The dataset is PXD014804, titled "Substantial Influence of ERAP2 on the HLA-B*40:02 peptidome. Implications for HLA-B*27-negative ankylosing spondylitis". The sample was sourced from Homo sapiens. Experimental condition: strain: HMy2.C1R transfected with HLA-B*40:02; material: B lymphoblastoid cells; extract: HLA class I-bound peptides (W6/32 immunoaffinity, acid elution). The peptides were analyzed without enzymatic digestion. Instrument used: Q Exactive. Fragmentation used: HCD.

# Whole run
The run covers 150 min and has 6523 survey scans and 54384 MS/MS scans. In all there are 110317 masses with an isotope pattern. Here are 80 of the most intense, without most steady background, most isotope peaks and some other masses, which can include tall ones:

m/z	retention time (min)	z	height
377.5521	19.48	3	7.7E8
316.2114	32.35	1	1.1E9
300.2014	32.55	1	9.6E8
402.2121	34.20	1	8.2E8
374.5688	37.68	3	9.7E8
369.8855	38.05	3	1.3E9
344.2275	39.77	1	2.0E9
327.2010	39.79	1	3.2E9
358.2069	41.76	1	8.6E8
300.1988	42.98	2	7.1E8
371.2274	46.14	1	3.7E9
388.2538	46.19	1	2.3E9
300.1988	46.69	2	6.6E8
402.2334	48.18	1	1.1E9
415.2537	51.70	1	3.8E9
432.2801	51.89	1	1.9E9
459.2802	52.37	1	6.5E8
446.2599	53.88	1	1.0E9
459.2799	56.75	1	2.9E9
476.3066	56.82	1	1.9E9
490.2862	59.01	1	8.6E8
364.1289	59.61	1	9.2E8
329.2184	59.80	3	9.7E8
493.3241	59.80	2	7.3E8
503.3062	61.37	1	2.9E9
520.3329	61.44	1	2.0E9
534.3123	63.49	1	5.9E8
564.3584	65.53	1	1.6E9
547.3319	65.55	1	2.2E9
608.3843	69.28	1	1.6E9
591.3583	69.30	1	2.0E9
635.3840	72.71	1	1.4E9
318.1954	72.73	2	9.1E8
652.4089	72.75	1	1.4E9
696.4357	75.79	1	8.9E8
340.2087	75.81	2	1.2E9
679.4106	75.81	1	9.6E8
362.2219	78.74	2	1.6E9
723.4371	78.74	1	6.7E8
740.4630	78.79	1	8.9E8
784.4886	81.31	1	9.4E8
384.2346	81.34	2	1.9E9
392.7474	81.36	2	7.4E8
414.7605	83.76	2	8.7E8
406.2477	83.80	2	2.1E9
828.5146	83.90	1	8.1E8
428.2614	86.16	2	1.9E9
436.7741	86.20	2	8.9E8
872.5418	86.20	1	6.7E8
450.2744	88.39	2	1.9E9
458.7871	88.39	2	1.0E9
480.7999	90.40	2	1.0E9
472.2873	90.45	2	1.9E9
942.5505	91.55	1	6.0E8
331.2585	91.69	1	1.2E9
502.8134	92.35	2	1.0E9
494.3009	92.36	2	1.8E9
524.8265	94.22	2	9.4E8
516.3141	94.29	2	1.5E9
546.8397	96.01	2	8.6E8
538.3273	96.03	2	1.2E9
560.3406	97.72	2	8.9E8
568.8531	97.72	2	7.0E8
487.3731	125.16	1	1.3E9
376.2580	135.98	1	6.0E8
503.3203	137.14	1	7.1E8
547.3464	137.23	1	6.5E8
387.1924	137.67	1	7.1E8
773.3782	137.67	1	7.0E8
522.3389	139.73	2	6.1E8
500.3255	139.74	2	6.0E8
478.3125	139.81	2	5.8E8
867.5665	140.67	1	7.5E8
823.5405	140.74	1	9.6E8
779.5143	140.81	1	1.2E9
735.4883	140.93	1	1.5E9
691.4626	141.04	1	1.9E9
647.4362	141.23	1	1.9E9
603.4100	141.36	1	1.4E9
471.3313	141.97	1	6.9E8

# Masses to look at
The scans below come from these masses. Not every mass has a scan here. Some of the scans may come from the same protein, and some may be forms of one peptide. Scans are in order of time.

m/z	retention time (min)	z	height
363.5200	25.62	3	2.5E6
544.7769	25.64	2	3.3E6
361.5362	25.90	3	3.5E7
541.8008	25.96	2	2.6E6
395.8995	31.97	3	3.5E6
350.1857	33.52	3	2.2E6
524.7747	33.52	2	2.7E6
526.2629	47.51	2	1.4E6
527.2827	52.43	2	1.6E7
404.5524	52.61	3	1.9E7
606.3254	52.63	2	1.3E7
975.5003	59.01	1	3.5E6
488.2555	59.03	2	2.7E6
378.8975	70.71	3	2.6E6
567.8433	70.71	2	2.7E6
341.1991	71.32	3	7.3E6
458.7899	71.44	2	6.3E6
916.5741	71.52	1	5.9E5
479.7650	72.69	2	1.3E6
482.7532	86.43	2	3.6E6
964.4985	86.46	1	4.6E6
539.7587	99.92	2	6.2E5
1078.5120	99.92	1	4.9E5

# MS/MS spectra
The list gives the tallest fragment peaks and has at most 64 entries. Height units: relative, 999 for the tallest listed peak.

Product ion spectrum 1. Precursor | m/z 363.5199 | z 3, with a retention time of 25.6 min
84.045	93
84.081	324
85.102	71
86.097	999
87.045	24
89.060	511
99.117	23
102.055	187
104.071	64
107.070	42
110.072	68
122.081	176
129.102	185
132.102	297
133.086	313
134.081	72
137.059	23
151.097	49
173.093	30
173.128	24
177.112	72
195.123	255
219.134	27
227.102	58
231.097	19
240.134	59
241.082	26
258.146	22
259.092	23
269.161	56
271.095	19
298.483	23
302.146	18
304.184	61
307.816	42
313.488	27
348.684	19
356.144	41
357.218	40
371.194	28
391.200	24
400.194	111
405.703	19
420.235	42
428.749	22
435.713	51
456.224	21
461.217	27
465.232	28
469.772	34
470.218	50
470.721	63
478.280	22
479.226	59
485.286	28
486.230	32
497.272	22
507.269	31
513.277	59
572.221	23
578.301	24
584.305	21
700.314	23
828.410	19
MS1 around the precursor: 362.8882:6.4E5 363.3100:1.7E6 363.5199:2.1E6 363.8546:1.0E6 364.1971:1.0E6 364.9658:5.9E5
Putative IDs:
- KEKPEEESL: 95%
Interpreted peaks: 132.102 [y1], 219.134 [y2], 258.146 [b2], 371.194 [b6^2+], 435.713 [b7^2+], 479.226 [b8^2+], 240.134 [b2-H2O], 470.218 [b8-H2O^2+], 470.721 [b8-NH3^2+], 356.144 [int. PEE], 572.221 [int. PEEES], 84.045 [imm(E-H2O)], 84.081 [imm(K-NH3)], 86.097 [imm(L/I)], 102.055 [imm(E)]

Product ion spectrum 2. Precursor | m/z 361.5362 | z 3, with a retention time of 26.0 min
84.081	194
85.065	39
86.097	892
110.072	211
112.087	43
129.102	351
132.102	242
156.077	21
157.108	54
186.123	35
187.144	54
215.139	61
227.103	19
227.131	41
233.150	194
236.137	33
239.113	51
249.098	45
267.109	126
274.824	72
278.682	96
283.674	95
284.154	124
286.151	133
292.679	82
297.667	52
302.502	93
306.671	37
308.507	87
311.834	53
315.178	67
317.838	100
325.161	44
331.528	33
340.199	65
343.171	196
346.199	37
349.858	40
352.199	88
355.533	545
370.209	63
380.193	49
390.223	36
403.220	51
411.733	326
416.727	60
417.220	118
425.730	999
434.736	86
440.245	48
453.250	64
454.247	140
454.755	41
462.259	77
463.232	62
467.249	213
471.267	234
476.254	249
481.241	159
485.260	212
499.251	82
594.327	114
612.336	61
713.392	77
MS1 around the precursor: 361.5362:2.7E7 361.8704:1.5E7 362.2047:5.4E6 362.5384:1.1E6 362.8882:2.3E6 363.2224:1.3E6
Putative IDs:
- REGKLEHTL: 99%
Interpreted peaks: 132.102 [y1], 233.150 [y2], 370.209 [y3], 499.251 [y4], 612.336 [y5], 306.671 [y5^2+], 286.151 [b2], 343.171 [b3], 471.267 [b4], 236.137 [b4^2+], 292.679 [b5^2+], 713.392 [b6], 425.730 [b7^2+], 476.254 [b8^2+], 215.139 [y2-H2O], 352.199 [y3-H2O], 481.241 [y4-H2O], 594.327 [y5-H2O], 297.667 [y5-H2O^2+], 390.223 [y7-H2O^2+], 325.161 [b3-H2O], 227.131 [b4-H2O^2+], 283.674 [b5-H2O^2+], 416.727 [b7-H2O^2+], 417.220 [b7-NH3^2+], 467.249 [b8-H2O^2+], 315.178 [a3], 355.533 [precursor-H2O^3+], 186.123 [int. GK], 239.113 [int. HT], 249.098 [int. EH-H2O], 267.109 [int. EH], 380.193 [int. LEH], 84.081 [imm(K-NH3)], 86.097 [imm(L/I)], 110.072 [imm(H)], 112.087 [imm(R-NH3)]

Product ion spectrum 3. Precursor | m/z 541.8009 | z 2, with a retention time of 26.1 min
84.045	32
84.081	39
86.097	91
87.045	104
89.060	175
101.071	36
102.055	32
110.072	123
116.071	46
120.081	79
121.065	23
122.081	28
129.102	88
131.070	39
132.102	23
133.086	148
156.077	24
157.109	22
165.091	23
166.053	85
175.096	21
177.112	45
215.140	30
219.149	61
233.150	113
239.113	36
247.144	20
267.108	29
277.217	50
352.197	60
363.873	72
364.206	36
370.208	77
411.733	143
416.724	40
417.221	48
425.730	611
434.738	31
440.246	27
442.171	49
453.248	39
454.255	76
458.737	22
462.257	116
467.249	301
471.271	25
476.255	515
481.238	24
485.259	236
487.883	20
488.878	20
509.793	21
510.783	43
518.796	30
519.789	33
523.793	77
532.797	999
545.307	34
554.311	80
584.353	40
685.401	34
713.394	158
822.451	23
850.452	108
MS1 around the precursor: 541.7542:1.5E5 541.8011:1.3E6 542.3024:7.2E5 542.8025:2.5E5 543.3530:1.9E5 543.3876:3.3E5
The same neutral mass as scan 2, in a different charge state and at about the same time. Shared peaks include scan 2's b4, b6, b7^2+, b8^2+, y1, y2 and y3.
Putative IDs:
- REGKLEHTL: 99%
Interpreted peaks: 132.102 [y1], 233.150 [y2], 370.208 [y3], 471.271 [b4], 584.353 [b5], 713.394 [b6], 850.452 [b7], 425.730 [b7^2+], 476.255 [b8^2+], 215.140 [y2-H2O], 352.197 [y3-H2O], 481.238 [y4-H2O], 416.724 [b7-H2O^2+], 417.221 [b7-NH3^2+], 467.249 [b8-H2O^2+], 685.401 [a6], 532.797 [precursor-H2O^2+], 239.113 [int. HT], 267.108 [int. EH], 84.045 [imm(E-H2O)], 84.081 [imm(K-NH3)], 86.097 [imm(L/I)], 102.055 [imm(E)], 110.072 [imm(H)]

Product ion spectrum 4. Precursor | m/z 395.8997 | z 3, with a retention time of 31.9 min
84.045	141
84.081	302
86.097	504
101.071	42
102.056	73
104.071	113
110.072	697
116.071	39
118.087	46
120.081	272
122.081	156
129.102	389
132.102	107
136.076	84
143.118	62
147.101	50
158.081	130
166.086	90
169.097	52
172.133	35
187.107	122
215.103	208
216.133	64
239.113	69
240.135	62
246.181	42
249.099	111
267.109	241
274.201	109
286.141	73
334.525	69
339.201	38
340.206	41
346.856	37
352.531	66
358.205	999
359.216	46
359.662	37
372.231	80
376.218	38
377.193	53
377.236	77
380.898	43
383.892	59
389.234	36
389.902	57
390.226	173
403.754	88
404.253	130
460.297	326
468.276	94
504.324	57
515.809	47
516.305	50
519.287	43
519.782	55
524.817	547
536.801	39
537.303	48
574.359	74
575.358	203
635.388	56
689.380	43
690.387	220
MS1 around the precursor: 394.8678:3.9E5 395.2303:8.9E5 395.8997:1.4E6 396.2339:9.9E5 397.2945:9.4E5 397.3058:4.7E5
Putative IDs:
- HEKRYLRAL: 95%
Interpreted peaks: 132.102 [y1], 635.388 [y5], 460.297 [y7^2+], 524.817 [y8^2+], 267.109 [b2], 515.809 [y8-H2O^2+], 516.305 [y8-NH3^2+], 249.099 [b2-H2O], 377.193 [b3-H2O], 519.287 [b8-NH3^2+], 239.113 [a2], 390.226 [precursor-NH3^3+], 84.045 [imm(E-H2O)], 84.081 [imm(K-NH3)], 86.097 [imm(L/I)], 102.056 [imm(E)], 110.072 [imm(H)], 136.076 [imm(Y)]

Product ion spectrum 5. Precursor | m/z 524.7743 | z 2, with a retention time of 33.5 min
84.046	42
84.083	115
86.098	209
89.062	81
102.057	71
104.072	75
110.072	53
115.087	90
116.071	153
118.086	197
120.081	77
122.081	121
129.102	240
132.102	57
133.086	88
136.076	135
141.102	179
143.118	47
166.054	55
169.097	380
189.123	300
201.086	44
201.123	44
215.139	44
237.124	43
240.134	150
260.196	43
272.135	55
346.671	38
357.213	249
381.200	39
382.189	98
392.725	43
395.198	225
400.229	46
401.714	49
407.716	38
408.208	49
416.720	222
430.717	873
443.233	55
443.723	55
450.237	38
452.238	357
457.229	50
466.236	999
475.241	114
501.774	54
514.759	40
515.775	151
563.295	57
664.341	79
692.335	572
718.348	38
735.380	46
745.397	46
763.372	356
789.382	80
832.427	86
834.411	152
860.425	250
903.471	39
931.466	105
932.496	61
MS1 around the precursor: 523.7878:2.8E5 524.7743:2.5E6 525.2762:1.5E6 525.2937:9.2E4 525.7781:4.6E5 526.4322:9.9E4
Putative IDs:
- RDKYEPAAV: 99%
Interpreted peaks: 118.086 [y1], 189.123 [y2], 357.213 [y4], 272.135 [b2], 400.229 [b3], 563.295 [b4], 692.335 [b5], 346.671 [b5^2+], 789.382 [b6], 395.198 [b6^2+], 860.425 [b7], 430.717 [b7^2+], 931.466 [b8], 466.236 [b8^2+], 457.229 [b8-H2O^2+], 664.341 [a5], 832.427 [a7], 903.471 [a8], 515.775 [precursor-H2O^2+], 141.102 [int. PA-CO], 169.097 [int. PA], 240.134 [int. PAA], 136.076 [imm(Y)]

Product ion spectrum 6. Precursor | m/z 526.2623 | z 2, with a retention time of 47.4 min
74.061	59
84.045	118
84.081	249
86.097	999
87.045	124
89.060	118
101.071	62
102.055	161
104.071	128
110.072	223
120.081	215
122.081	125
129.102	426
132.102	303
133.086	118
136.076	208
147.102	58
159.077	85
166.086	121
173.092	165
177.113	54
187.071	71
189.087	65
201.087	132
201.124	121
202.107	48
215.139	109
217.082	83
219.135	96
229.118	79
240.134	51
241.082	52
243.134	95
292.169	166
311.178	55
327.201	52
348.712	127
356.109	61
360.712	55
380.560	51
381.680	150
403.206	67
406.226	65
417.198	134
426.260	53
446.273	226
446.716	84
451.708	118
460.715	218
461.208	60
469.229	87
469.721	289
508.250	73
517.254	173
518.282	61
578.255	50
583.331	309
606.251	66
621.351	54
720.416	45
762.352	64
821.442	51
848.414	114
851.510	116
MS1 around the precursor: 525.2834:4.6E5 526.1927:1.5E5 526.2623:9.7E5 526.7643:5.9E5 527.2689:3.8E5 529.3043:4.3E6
Putative IDs:
- [Gln->pyro-Glu]-QEDLHRASL: 99%
Interpreted peaks: 132.102 [y1], 219.135 [y2], 446.273 [y4], 583.331 [y5], 292.169 [y5^2+], 348.712 [y6^2+], 406.226 [y7^2+], 241.082 [b2], 356.109 [b3], 606.251 [b5], 762.352 [b6], 381.680 [b6^2+], 417.198 [b7^2+], 460.715 [b8^2+], 201.124 [y2-H2O], 451.708 [b8-H2O^2+], 84.045 [a1], 578.255 [a5], 517.254 [precursor-H2O^2+], 159.077 [int. AS], 229.118 [int. DL], 86.097 [imm(L/I)], 101.071 [imm(Q)], 102.055 [imm(E)], 110.072 [imm(H)]

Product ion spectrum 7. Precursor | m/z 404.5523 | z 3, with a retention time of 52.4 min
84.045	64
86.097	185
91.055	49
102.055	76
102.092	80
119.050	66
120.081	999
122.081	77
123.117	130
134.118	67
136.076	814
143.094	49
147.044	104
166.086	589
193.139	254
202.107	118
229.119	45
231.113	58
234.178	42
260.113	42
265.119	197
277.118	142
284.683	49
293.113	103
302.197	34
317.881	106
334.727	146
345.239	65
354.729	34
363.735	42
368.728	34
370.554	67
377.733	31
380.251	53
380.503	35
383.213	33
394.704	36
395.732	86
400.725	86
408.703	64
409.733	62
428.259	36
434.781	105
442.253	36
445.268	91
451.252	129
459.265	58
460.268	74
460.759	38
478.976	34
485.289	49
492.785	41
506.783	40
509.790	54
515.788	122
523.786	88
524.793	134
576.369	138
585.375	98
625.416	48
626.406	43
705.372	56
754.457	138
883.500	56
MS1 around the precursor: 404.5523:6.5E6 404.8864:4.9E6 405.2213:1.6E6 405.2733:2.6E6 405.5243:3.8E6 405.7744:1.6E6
Putative IDs:
- YEQRKIVEF: 99%
Interpreted peaks: 166.086 [y1], 460.268 [y7^2+], 524.793 [y8^2+], 293.113 [b2], 705.372 [b5], 409.733 [b6^2+], 459.265 [b7^2+], 523.786 [b8^2+], 277.118 [y2-H2O], 515.788 [y8-H2O^2+], 400.725 [b6-H2O^2+], 265.119 [a2], 229.119 [int. VE], 84.045 [imm(E-H2O)], 86.097 [imm(L/I)], 102.055 [imm(E)], 120.081 [imm(F)], 136.076 [imm(Y)]

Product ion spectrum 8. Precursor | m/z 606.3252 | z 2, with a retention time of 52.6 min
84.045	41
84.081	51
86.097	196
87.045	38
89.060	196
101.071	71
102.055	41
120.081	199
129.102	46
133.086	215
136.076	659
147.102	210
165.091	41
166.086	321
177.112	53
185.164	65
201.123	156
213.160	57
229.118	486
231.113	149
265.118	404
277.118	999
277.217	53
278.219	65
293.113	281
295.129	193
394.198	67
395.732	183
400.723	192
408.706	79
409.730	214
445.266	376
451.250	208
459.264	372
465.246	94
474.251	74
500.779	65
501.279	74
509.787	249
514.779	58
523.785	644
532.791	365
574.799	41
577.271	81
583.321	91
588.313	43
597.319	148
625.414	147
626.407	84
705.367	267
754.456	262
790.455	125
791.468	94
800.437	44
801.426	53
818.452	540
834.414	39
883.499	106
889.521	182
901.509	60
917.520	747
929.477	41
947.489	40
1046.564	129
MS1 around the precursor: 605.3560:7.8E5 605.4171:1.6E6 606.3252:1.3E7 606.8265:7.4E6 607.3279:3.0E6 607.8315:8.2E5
Same neutral mass as scan 7, in a different charge state and at about the same time. Shared peaks include that scan's b2, b5, b6^2+, b7^2+, b8^2+ and y1.
Putative IDs:
- YEQRKIVEF: 99%
Interpreted peaks: 166.086 [y1], 295.129 [y2], 394.198 [y3], 293.113 [b2], 577.271 [b4], 705.367 [b5], 818.452 [b6], 409.730 [b6^2+], 917.520 [b7], 459.264 [b7^2+], 1046.564 [b8], 523.785 [b8^2+], 277.118 [y2-H2O], 800.437 [b6-H2O], 801.426 [b6-NH3], 400.723 [b6-H2O^2+], 514.779 [b8-H2O^2+], 265.118 [a2], 790.455 [a6], 889.521 [a7], 597.319 [precursor-H2O^2+], 185.164 [int. IV-CO], 201.123 [int. VE-CO], 213.160 [int. IV], 229.118 [int. VE], 84.045 [imm(E-H2O)], 84.081 [imm(K-NH3)], 86.097 [imm(L/I)], 101.071 [imm(Q)], 102.055 [imm(E)], 120.081 [imm(F)], 136.076 [imm(Y)]

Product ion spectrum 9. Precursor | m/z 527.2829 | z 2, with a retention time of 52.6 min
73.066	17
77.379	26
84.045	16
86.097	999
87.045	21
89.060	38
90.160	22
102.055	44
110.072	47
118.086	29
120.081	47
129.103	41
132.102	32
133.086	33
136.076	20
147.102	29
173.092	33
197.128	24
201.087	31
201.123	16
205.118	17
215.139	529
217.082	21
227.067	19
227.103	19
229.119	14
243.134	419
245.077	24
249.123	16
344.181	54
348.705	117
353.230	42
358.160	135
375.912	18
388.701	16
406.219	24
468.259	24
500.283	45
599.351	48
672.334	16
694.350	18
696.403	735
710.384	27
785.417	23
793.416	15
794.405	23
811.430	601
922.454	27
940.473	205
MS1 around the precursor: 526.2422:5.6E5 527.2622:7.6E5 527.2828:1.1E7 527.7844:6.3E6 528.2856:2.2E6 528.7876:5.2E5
Putative IDs:
- IEDPVRPEV: 99%
Interpreted peaks: 118.086 [y1], 344.181 [y3], 500.283 [y4], 599.351 [y5], 696.403 [y6], 348.705 [y6^2+], 811.430 [y7], 406.219 [y7^2+], 940.473 [y8], 243.134 [b2], 358.160 [b3], 710.384 [b6], 229.119 [y2-H2O], 793.416 [y7-H2O], 794.405 [y7-NH3], 922.454 [y8-H2O], 215.139 [a2], 197.128 [int. PV], 217.082 [int. ED-CO], 227.067 [int. ED-H2O], 227.103 [int. PE], 245.077 [int. ED], 353.230 [int. PVR], 468.259 [int. DPVR], 84.045 [imm(E-H2O)], 86.097 [imm(L/I)], 102.055 [imm(E)]

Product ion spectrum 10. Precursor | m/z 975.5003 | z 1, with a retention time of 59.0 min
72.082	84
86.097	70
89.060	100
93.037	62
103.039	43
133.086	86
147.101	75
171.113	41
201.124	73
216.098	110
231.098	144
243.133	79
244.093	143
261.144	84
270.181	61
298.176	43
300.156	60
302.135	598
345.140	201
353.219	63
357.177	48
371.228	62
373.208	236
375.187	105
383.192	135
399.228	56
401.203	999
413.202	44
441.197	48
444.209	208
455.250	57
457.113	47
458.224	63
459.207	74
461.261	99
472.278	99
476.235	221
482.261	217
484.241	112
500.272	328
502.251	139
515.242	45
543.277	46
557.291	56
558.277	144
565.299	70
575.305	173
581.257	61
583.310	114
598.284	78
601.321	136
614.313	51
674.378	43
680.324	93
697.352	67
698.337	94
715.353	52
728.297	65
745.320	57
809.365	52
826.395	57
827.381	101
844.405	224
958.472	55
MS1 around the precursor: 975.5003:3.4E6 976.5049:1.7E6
Putative IDs:
- TEAVVTNEL: 99%
Interpreted peaks: 261.144 [y2], 375.187 [y3], 476.235 [y4], 575.305 [y5], 674.378 [y6], 231.098 [b2], 302.135 [b3], 401.203 [b4], 500.272 [b5], 601.321 [b6], 844.405 [b8], 243.133 [y2-H2O], 357.177 [y3-H2O], 458.224 [y4-H2O], 459.207 [y4-NH3], 557.291 [y5-H2O], 558.277 [y5-NH3], 383.192 [b4-H2O], 482.261 [b5-H2O], 583.310 [b6-H2O], 697.352 [b7-H2O], 698.337 [b7-NH3], 826.395 [b8-H2O], 827.381 [b8-NH3], 373.208 [a4], 472.278 [a5], 958.472 [precursor-NH3], 171.113 [int. AV], 201.124 [int. VT], 216.098 [int. TN], 244.093 [int. NE], 270.181 [int. AVV], 300.156 [int. EAV], 345.140 [int. TNE], 371.228 [int. AVVT], 444.209 [int. VTNE], 72.082 [imm(V)], 86.097 [imm(L/I)]

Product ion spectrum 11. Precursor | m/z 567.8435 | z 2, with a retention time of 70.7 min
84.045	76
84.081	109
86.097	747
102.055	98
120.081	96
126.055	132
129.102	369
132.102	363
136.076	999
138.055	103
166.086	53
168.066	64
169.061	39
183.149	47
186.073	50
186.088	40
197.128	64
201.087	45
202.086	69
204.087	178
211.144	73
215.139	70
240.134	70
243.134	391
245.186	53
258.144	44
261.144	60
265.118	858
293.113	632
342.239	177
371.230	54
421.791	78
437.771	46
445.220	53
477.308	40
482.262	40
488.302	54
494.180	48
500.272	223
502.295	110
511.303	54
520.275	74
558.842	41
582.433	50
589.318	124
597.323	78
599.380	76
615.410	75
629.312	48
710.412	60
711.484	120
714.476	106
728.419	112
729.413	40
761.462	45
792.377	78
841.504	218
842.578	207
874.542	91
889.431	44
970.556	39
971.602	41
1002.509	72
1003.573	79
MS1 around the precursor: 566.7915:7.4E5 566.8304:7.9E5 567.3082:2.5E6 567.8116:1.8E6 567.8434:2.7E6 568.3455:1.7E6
Putative IDs:
- YEKVKLLEI: 99%
Interpreted peaks: 132.102 [y1], 261.144 [y2], 615.410 [y5], 714.476 [y6], 842.578 [y7], 421.791 [y7^2+], 971.602 [y8], 293.113 [b2], 520.275 [b4], 761.462 [b6], 874.542 [b7], 437.771 [b7^2+], 1003.573 [b8], 502.295 [b8^2+], 243.134 [y2-H2O], 477.308 [y8-H2O^2+], 265.118 [a2], 558.842 [precursor-H2O^2+], 240.134 [int. EK-H2O], 258.144 [int. EK], 84.045 [imm(E-H2O)], 84.081 [imm(K-NH3)], 86.097 [imm(L/I)], 102.055 [imm(E)], 136.076 [imm(Y)]
Looks chimeric with: YEIEKEPLL (2+), giving 245.186 [y2], 342.239 [y3], 599.380 [y5], 728.419 [y6], 792.377 [b6], 841.504 [y7], 889.431 [b7], 1002.509 [b8]

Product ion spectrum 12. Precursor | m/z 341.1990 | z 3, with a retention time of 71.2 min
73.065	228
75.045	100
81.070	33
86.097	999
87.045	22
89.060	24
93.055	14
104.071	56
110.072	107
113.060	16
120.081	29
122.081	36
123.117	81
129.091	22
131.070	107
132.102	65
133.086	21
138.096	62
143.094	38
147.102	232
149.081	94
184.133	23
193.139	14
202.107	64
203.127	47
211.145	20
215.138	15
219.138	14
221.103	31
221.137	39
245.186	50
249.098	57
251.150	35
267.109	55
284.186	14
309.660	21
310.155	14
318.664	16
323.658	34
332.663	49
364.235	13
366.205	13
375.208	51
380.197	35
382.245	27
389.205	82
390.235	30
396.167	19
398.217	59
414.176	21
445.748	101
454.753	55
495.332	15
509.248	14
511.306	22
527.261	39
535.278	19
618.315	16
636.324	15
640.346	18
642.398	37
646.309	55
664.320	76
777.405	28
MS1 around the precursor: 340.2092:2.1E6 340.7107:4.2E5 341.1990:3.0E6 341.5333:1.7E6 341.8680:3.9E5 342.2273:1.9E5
Putative IDs:
- IEHFIHII: 65%
- IEHFIHLI: 35%
The sequence fits with Ile and with Leu.
Interpreted peaks (top candidate): 132.102 [y1], 245.186 [y2], 382.245 [y3], 495.332 [y4], 642.398 [y5], 390.235 [y6^2+], 454.753 [y7^2+], 380.197 [b3], 527.261 [b4], 640.346 [b5], 777.405 [b6], 389.205 [b6^2+], 445.748 [b7^2+], 364.235 [y3-H2O], 509.248 [b4-H2O], 215.138 [a2], 249.098 [int. EH-H2O], 251.150 [int. IH], 267.109 [int. EH], 396.167 [int. EHF-H2O], 398.217 [int. HFI], 414.176 [int. EHF], 511.306 [int. FIHI], 535.278 [int. HFIH], 86.097 [imm(L/I)], 110.072 [imm(H)], 120.081 [imm(F)]

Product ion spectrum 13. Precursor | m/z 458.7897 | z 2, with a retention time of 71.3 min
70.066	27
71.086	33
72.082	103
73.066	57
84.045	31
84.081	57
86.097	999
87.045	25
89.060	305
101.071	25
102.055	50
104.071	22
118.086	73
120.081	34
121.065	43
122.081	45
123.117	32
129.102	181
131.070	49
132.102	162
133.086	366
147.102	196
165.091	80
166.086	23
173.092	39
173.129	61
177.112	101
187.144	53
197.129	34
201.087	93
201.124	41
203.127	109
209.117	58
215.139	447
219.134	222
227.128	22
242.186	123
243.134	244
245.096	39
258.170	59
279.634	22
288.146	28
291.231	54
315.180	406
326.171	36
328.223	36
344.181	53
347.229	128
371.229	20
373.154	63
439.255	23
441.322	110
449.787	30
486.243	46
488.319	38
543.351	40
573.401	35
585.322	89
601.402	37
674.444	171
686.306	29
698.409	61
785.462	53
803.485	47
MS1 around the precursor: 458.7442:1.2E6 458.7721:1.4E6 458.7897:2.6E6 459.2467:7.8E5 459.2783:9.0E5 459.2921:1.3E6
Putative IDs:
- LETIIKSL: 90%
- LTELLKSL: 5%
Another sequence also explains some of the peaks.
Interpreted peaks (top candidate): 132.102 [y1], 219.134 [y2], 347.229 [y3], 573.401 [y5], 674.444 [y6], 803.485 [y7], 243.134 [b2], 344.181 [b3], 201.124 [y2-H2O], 326.171 [b3-H2O], 439.255 [b4-H2O], 215.139 [a2], 449.787 [precursor-H2O^2+], 242.186 [int. IK], 328.223 [int. TII], 84.045 [imm(E-H2O)], 84.081 [imm(K-NH3)], 86.097 [imm(L/I)], 102.055 [imm(E)]

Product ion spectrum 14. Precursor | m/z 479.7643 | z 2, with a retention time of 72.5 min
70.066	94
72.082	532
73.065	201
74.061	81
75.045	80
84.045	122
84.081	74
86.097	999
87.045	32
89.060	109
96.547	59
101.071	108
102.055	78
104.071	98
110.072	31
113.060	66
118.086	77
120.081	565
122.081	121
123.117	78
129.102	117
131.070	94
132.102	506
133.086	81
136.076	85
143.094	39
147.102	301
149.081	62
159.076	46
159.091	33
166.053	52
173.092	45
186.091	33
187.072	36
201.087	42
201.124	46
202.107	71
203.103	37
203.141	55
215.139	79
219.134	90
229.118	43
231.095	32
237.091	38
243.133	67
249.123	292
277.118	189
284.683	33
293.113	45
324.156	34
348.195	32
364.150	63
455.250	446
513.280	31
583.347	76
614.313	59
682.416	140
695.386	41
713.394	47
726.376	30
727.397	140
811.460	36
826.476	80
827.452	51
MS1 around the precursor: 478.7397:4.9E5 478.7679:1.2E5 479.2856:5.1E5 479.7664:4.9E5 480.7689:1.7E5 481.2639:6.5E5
Putative IDs:
- FEVKPPEL: 99%
Interpreted peaks: 132.102 [y1], 455.250 [y4], 583.347 [y5], 682.416 [y6], 811.460 [y7], 277.118 [b2], 243.133 [y2-H2O], 249.123 [a2], 348.195 [a3], 201.124 [int. EV-CO], 229.118 [int. EV], 324.156 [int. PPE], 70.066 [imm(P)], 72.082 [imm(V)], 84.045 [imm(E-H2O)], 84.081 [imm(K-NH3)], 86.097 [imm(L/I)], 102.055 [imm(E)], 120.081 [imm(F)]

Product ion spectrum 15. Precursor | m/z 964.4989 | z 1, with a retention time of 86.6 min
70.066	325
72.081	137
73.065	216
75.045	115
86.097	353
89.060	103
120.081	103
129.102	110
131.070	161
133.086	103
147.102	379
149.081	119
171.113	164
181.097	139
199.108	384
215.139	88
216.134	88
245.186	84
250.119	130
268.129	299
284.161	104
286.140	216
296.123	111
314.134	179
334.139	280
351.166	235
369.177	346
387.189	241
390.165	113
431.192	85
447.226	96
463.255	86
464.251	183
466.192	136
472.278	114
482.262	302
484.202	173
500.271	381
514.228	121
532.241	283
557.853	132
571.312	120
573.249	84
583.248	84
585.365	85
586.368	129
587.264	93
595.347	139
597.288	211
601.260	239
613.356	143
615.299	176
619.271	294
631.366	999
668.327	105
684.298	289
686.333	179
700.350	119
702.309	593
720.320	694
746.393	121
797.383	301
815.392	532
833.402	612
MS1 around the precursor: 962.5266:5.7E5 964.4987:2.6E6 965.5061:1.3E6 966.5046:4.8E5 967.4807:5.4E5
Putative IDs:
- AFDPTSTLL: 99%
Interpreted peaks: 245.186 [y2], 631.366 [y6], 746.393 [y7], 334.139 [b3], 431.192 [b4], 532.241 [b5], 619.271 [b6], 720.320 [b7], 833.402 [b8], 613.356 [y6-H2O], 514.228 [b5-H2O], 601.260 [b6-H2O], 702.309 [b7-H2O], 815.392 [b8-H2O], 171.113 [int. PT-CO], 181.097 [int. PT-H2O], 199.108 [int. PT], 215.139 [int. TL], 268.129 [int. PTS-H2O], 286.140 [int. PTS], 296.123 [int. DPT-H2O], 314.134 [int. DPT], 387.189 [int. PTST], 500.271 [int. PTSTL], 70.066 [imm(P)], 86.097 [imm(L/I)], 120.081 [imm(F)]

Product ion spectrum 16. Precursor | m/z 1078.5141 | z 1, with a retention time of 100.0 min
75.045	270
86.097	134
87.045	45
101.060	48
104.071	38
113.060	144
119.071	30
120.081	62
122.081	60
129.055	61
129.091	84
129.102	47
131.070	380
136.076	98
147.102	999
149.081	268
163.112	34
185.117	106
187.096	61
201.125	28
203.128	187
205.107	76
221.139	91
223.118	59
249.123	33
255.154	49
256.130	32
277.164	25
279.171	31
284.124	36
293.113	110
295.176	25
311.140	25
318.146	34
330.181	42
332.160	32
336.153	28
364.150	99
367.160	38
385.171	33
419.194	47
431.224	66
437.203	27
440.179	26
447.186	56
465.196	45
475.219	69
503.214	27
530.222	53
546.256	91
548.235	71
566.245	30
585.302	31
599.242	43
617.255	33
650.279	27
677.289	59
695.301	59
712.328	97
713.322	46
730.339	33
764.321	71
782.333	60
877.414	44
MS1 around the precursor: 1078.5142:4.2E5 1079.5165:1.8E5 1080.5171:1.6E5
Putative IDs:
- YEATTFSIF: 99%
Interpreted peaks: 279.171 [y2], 293.113 [b2], 364.150 [b3], 465.196 [b4], 566.245 [b5], 713.322 [b6], 447.186 [b4-H2O], 548.235 [b5-H2O], 695.301 [b6-H2O], 782.333 [b7-H2O], 336.153 [a3], 437.203 [a4], 86.097 [imm(L/I)], 120.081 [imm(F)], 136.076 [imm(Y)]

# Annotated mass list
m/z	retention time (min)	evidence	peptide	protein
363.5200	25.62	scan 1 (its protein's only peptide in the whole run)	KEKPEEESL	SEC16A (rests on one peptide)
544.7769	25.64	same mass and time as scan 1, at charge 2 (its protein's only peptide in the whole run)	KEKPEEESL	SEC16A (rests on one peptide)
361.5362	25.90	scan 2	REGKLEHTL	ATP2C1
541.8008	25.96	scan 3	REGKLEHTL	ATP2C1
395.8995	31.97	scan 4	HEKRYLRAL	TBL3
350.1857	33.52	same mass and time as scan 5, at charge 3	RDKYEPAAV	ATP1A1
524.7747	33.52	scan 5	RDKYEPAAV	ATP1A1
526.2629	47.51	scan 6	[Gln->pyro-Glu]-QEDLHRASL	GTF2E1
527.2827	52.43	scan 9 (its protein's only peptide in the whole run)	IEDPVRPEV	ATP2B3 (or a close relative) (rests on one peptide)
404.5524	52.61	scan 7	YEQRKIVEF	ATP1A1
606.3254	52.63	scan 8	YEQRKIVEF	ATP1A1
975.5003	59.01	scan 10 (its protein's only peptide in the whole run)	TEAVVTNEL	XPR1 (rests on one peptide)
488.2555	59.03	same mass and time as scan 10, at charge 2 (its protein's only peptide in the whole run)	TEAVVTNEL	XPR1 (rests on one peptide)
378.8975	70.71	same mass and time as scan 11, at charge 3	YEKVKLLEI	SYF2
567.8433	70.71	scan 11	YEKVKLLEI	SYF2
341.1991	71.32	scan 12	IEHFIHII (I or L uncertain)	ATP1A1 (or a close relative)
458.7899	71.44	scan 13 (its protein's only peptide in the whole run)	LETIIKSL	EPS15L1 (rests on one peptide)
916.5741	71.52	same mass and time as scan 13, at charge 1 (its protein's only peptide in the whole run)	LETIIKSL	EPS15L1 (rests on one peptide)
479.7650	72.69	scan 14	FEVKPPEL	RERE
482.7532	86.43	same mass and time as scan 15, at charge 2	AFDPTSTLL	TBL3
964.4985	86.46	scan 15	AFDPTSTLL	TBL3
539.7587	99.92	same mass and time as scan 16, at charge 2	YEATTFSIF	SSR3
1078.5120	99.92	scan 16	YEATTFSIF	SSR3

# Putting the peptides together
- Scans 4 and 15: 2 peptides of Transducin beta-like protein 3 (TBL3, Q12788). These scans cover residues 116-124 and 662-670 of its 808 residues.
- Scans 5, 7, 8 and 12: 3 peptides of Sodium/potassium-transporting ATPase subunit alpha-1 (ATP1A1, P05023). These scans cover residues 7-15, 288-295 and 908-916 of its 1023 residues. 1 of the peptides could also come from a close relative.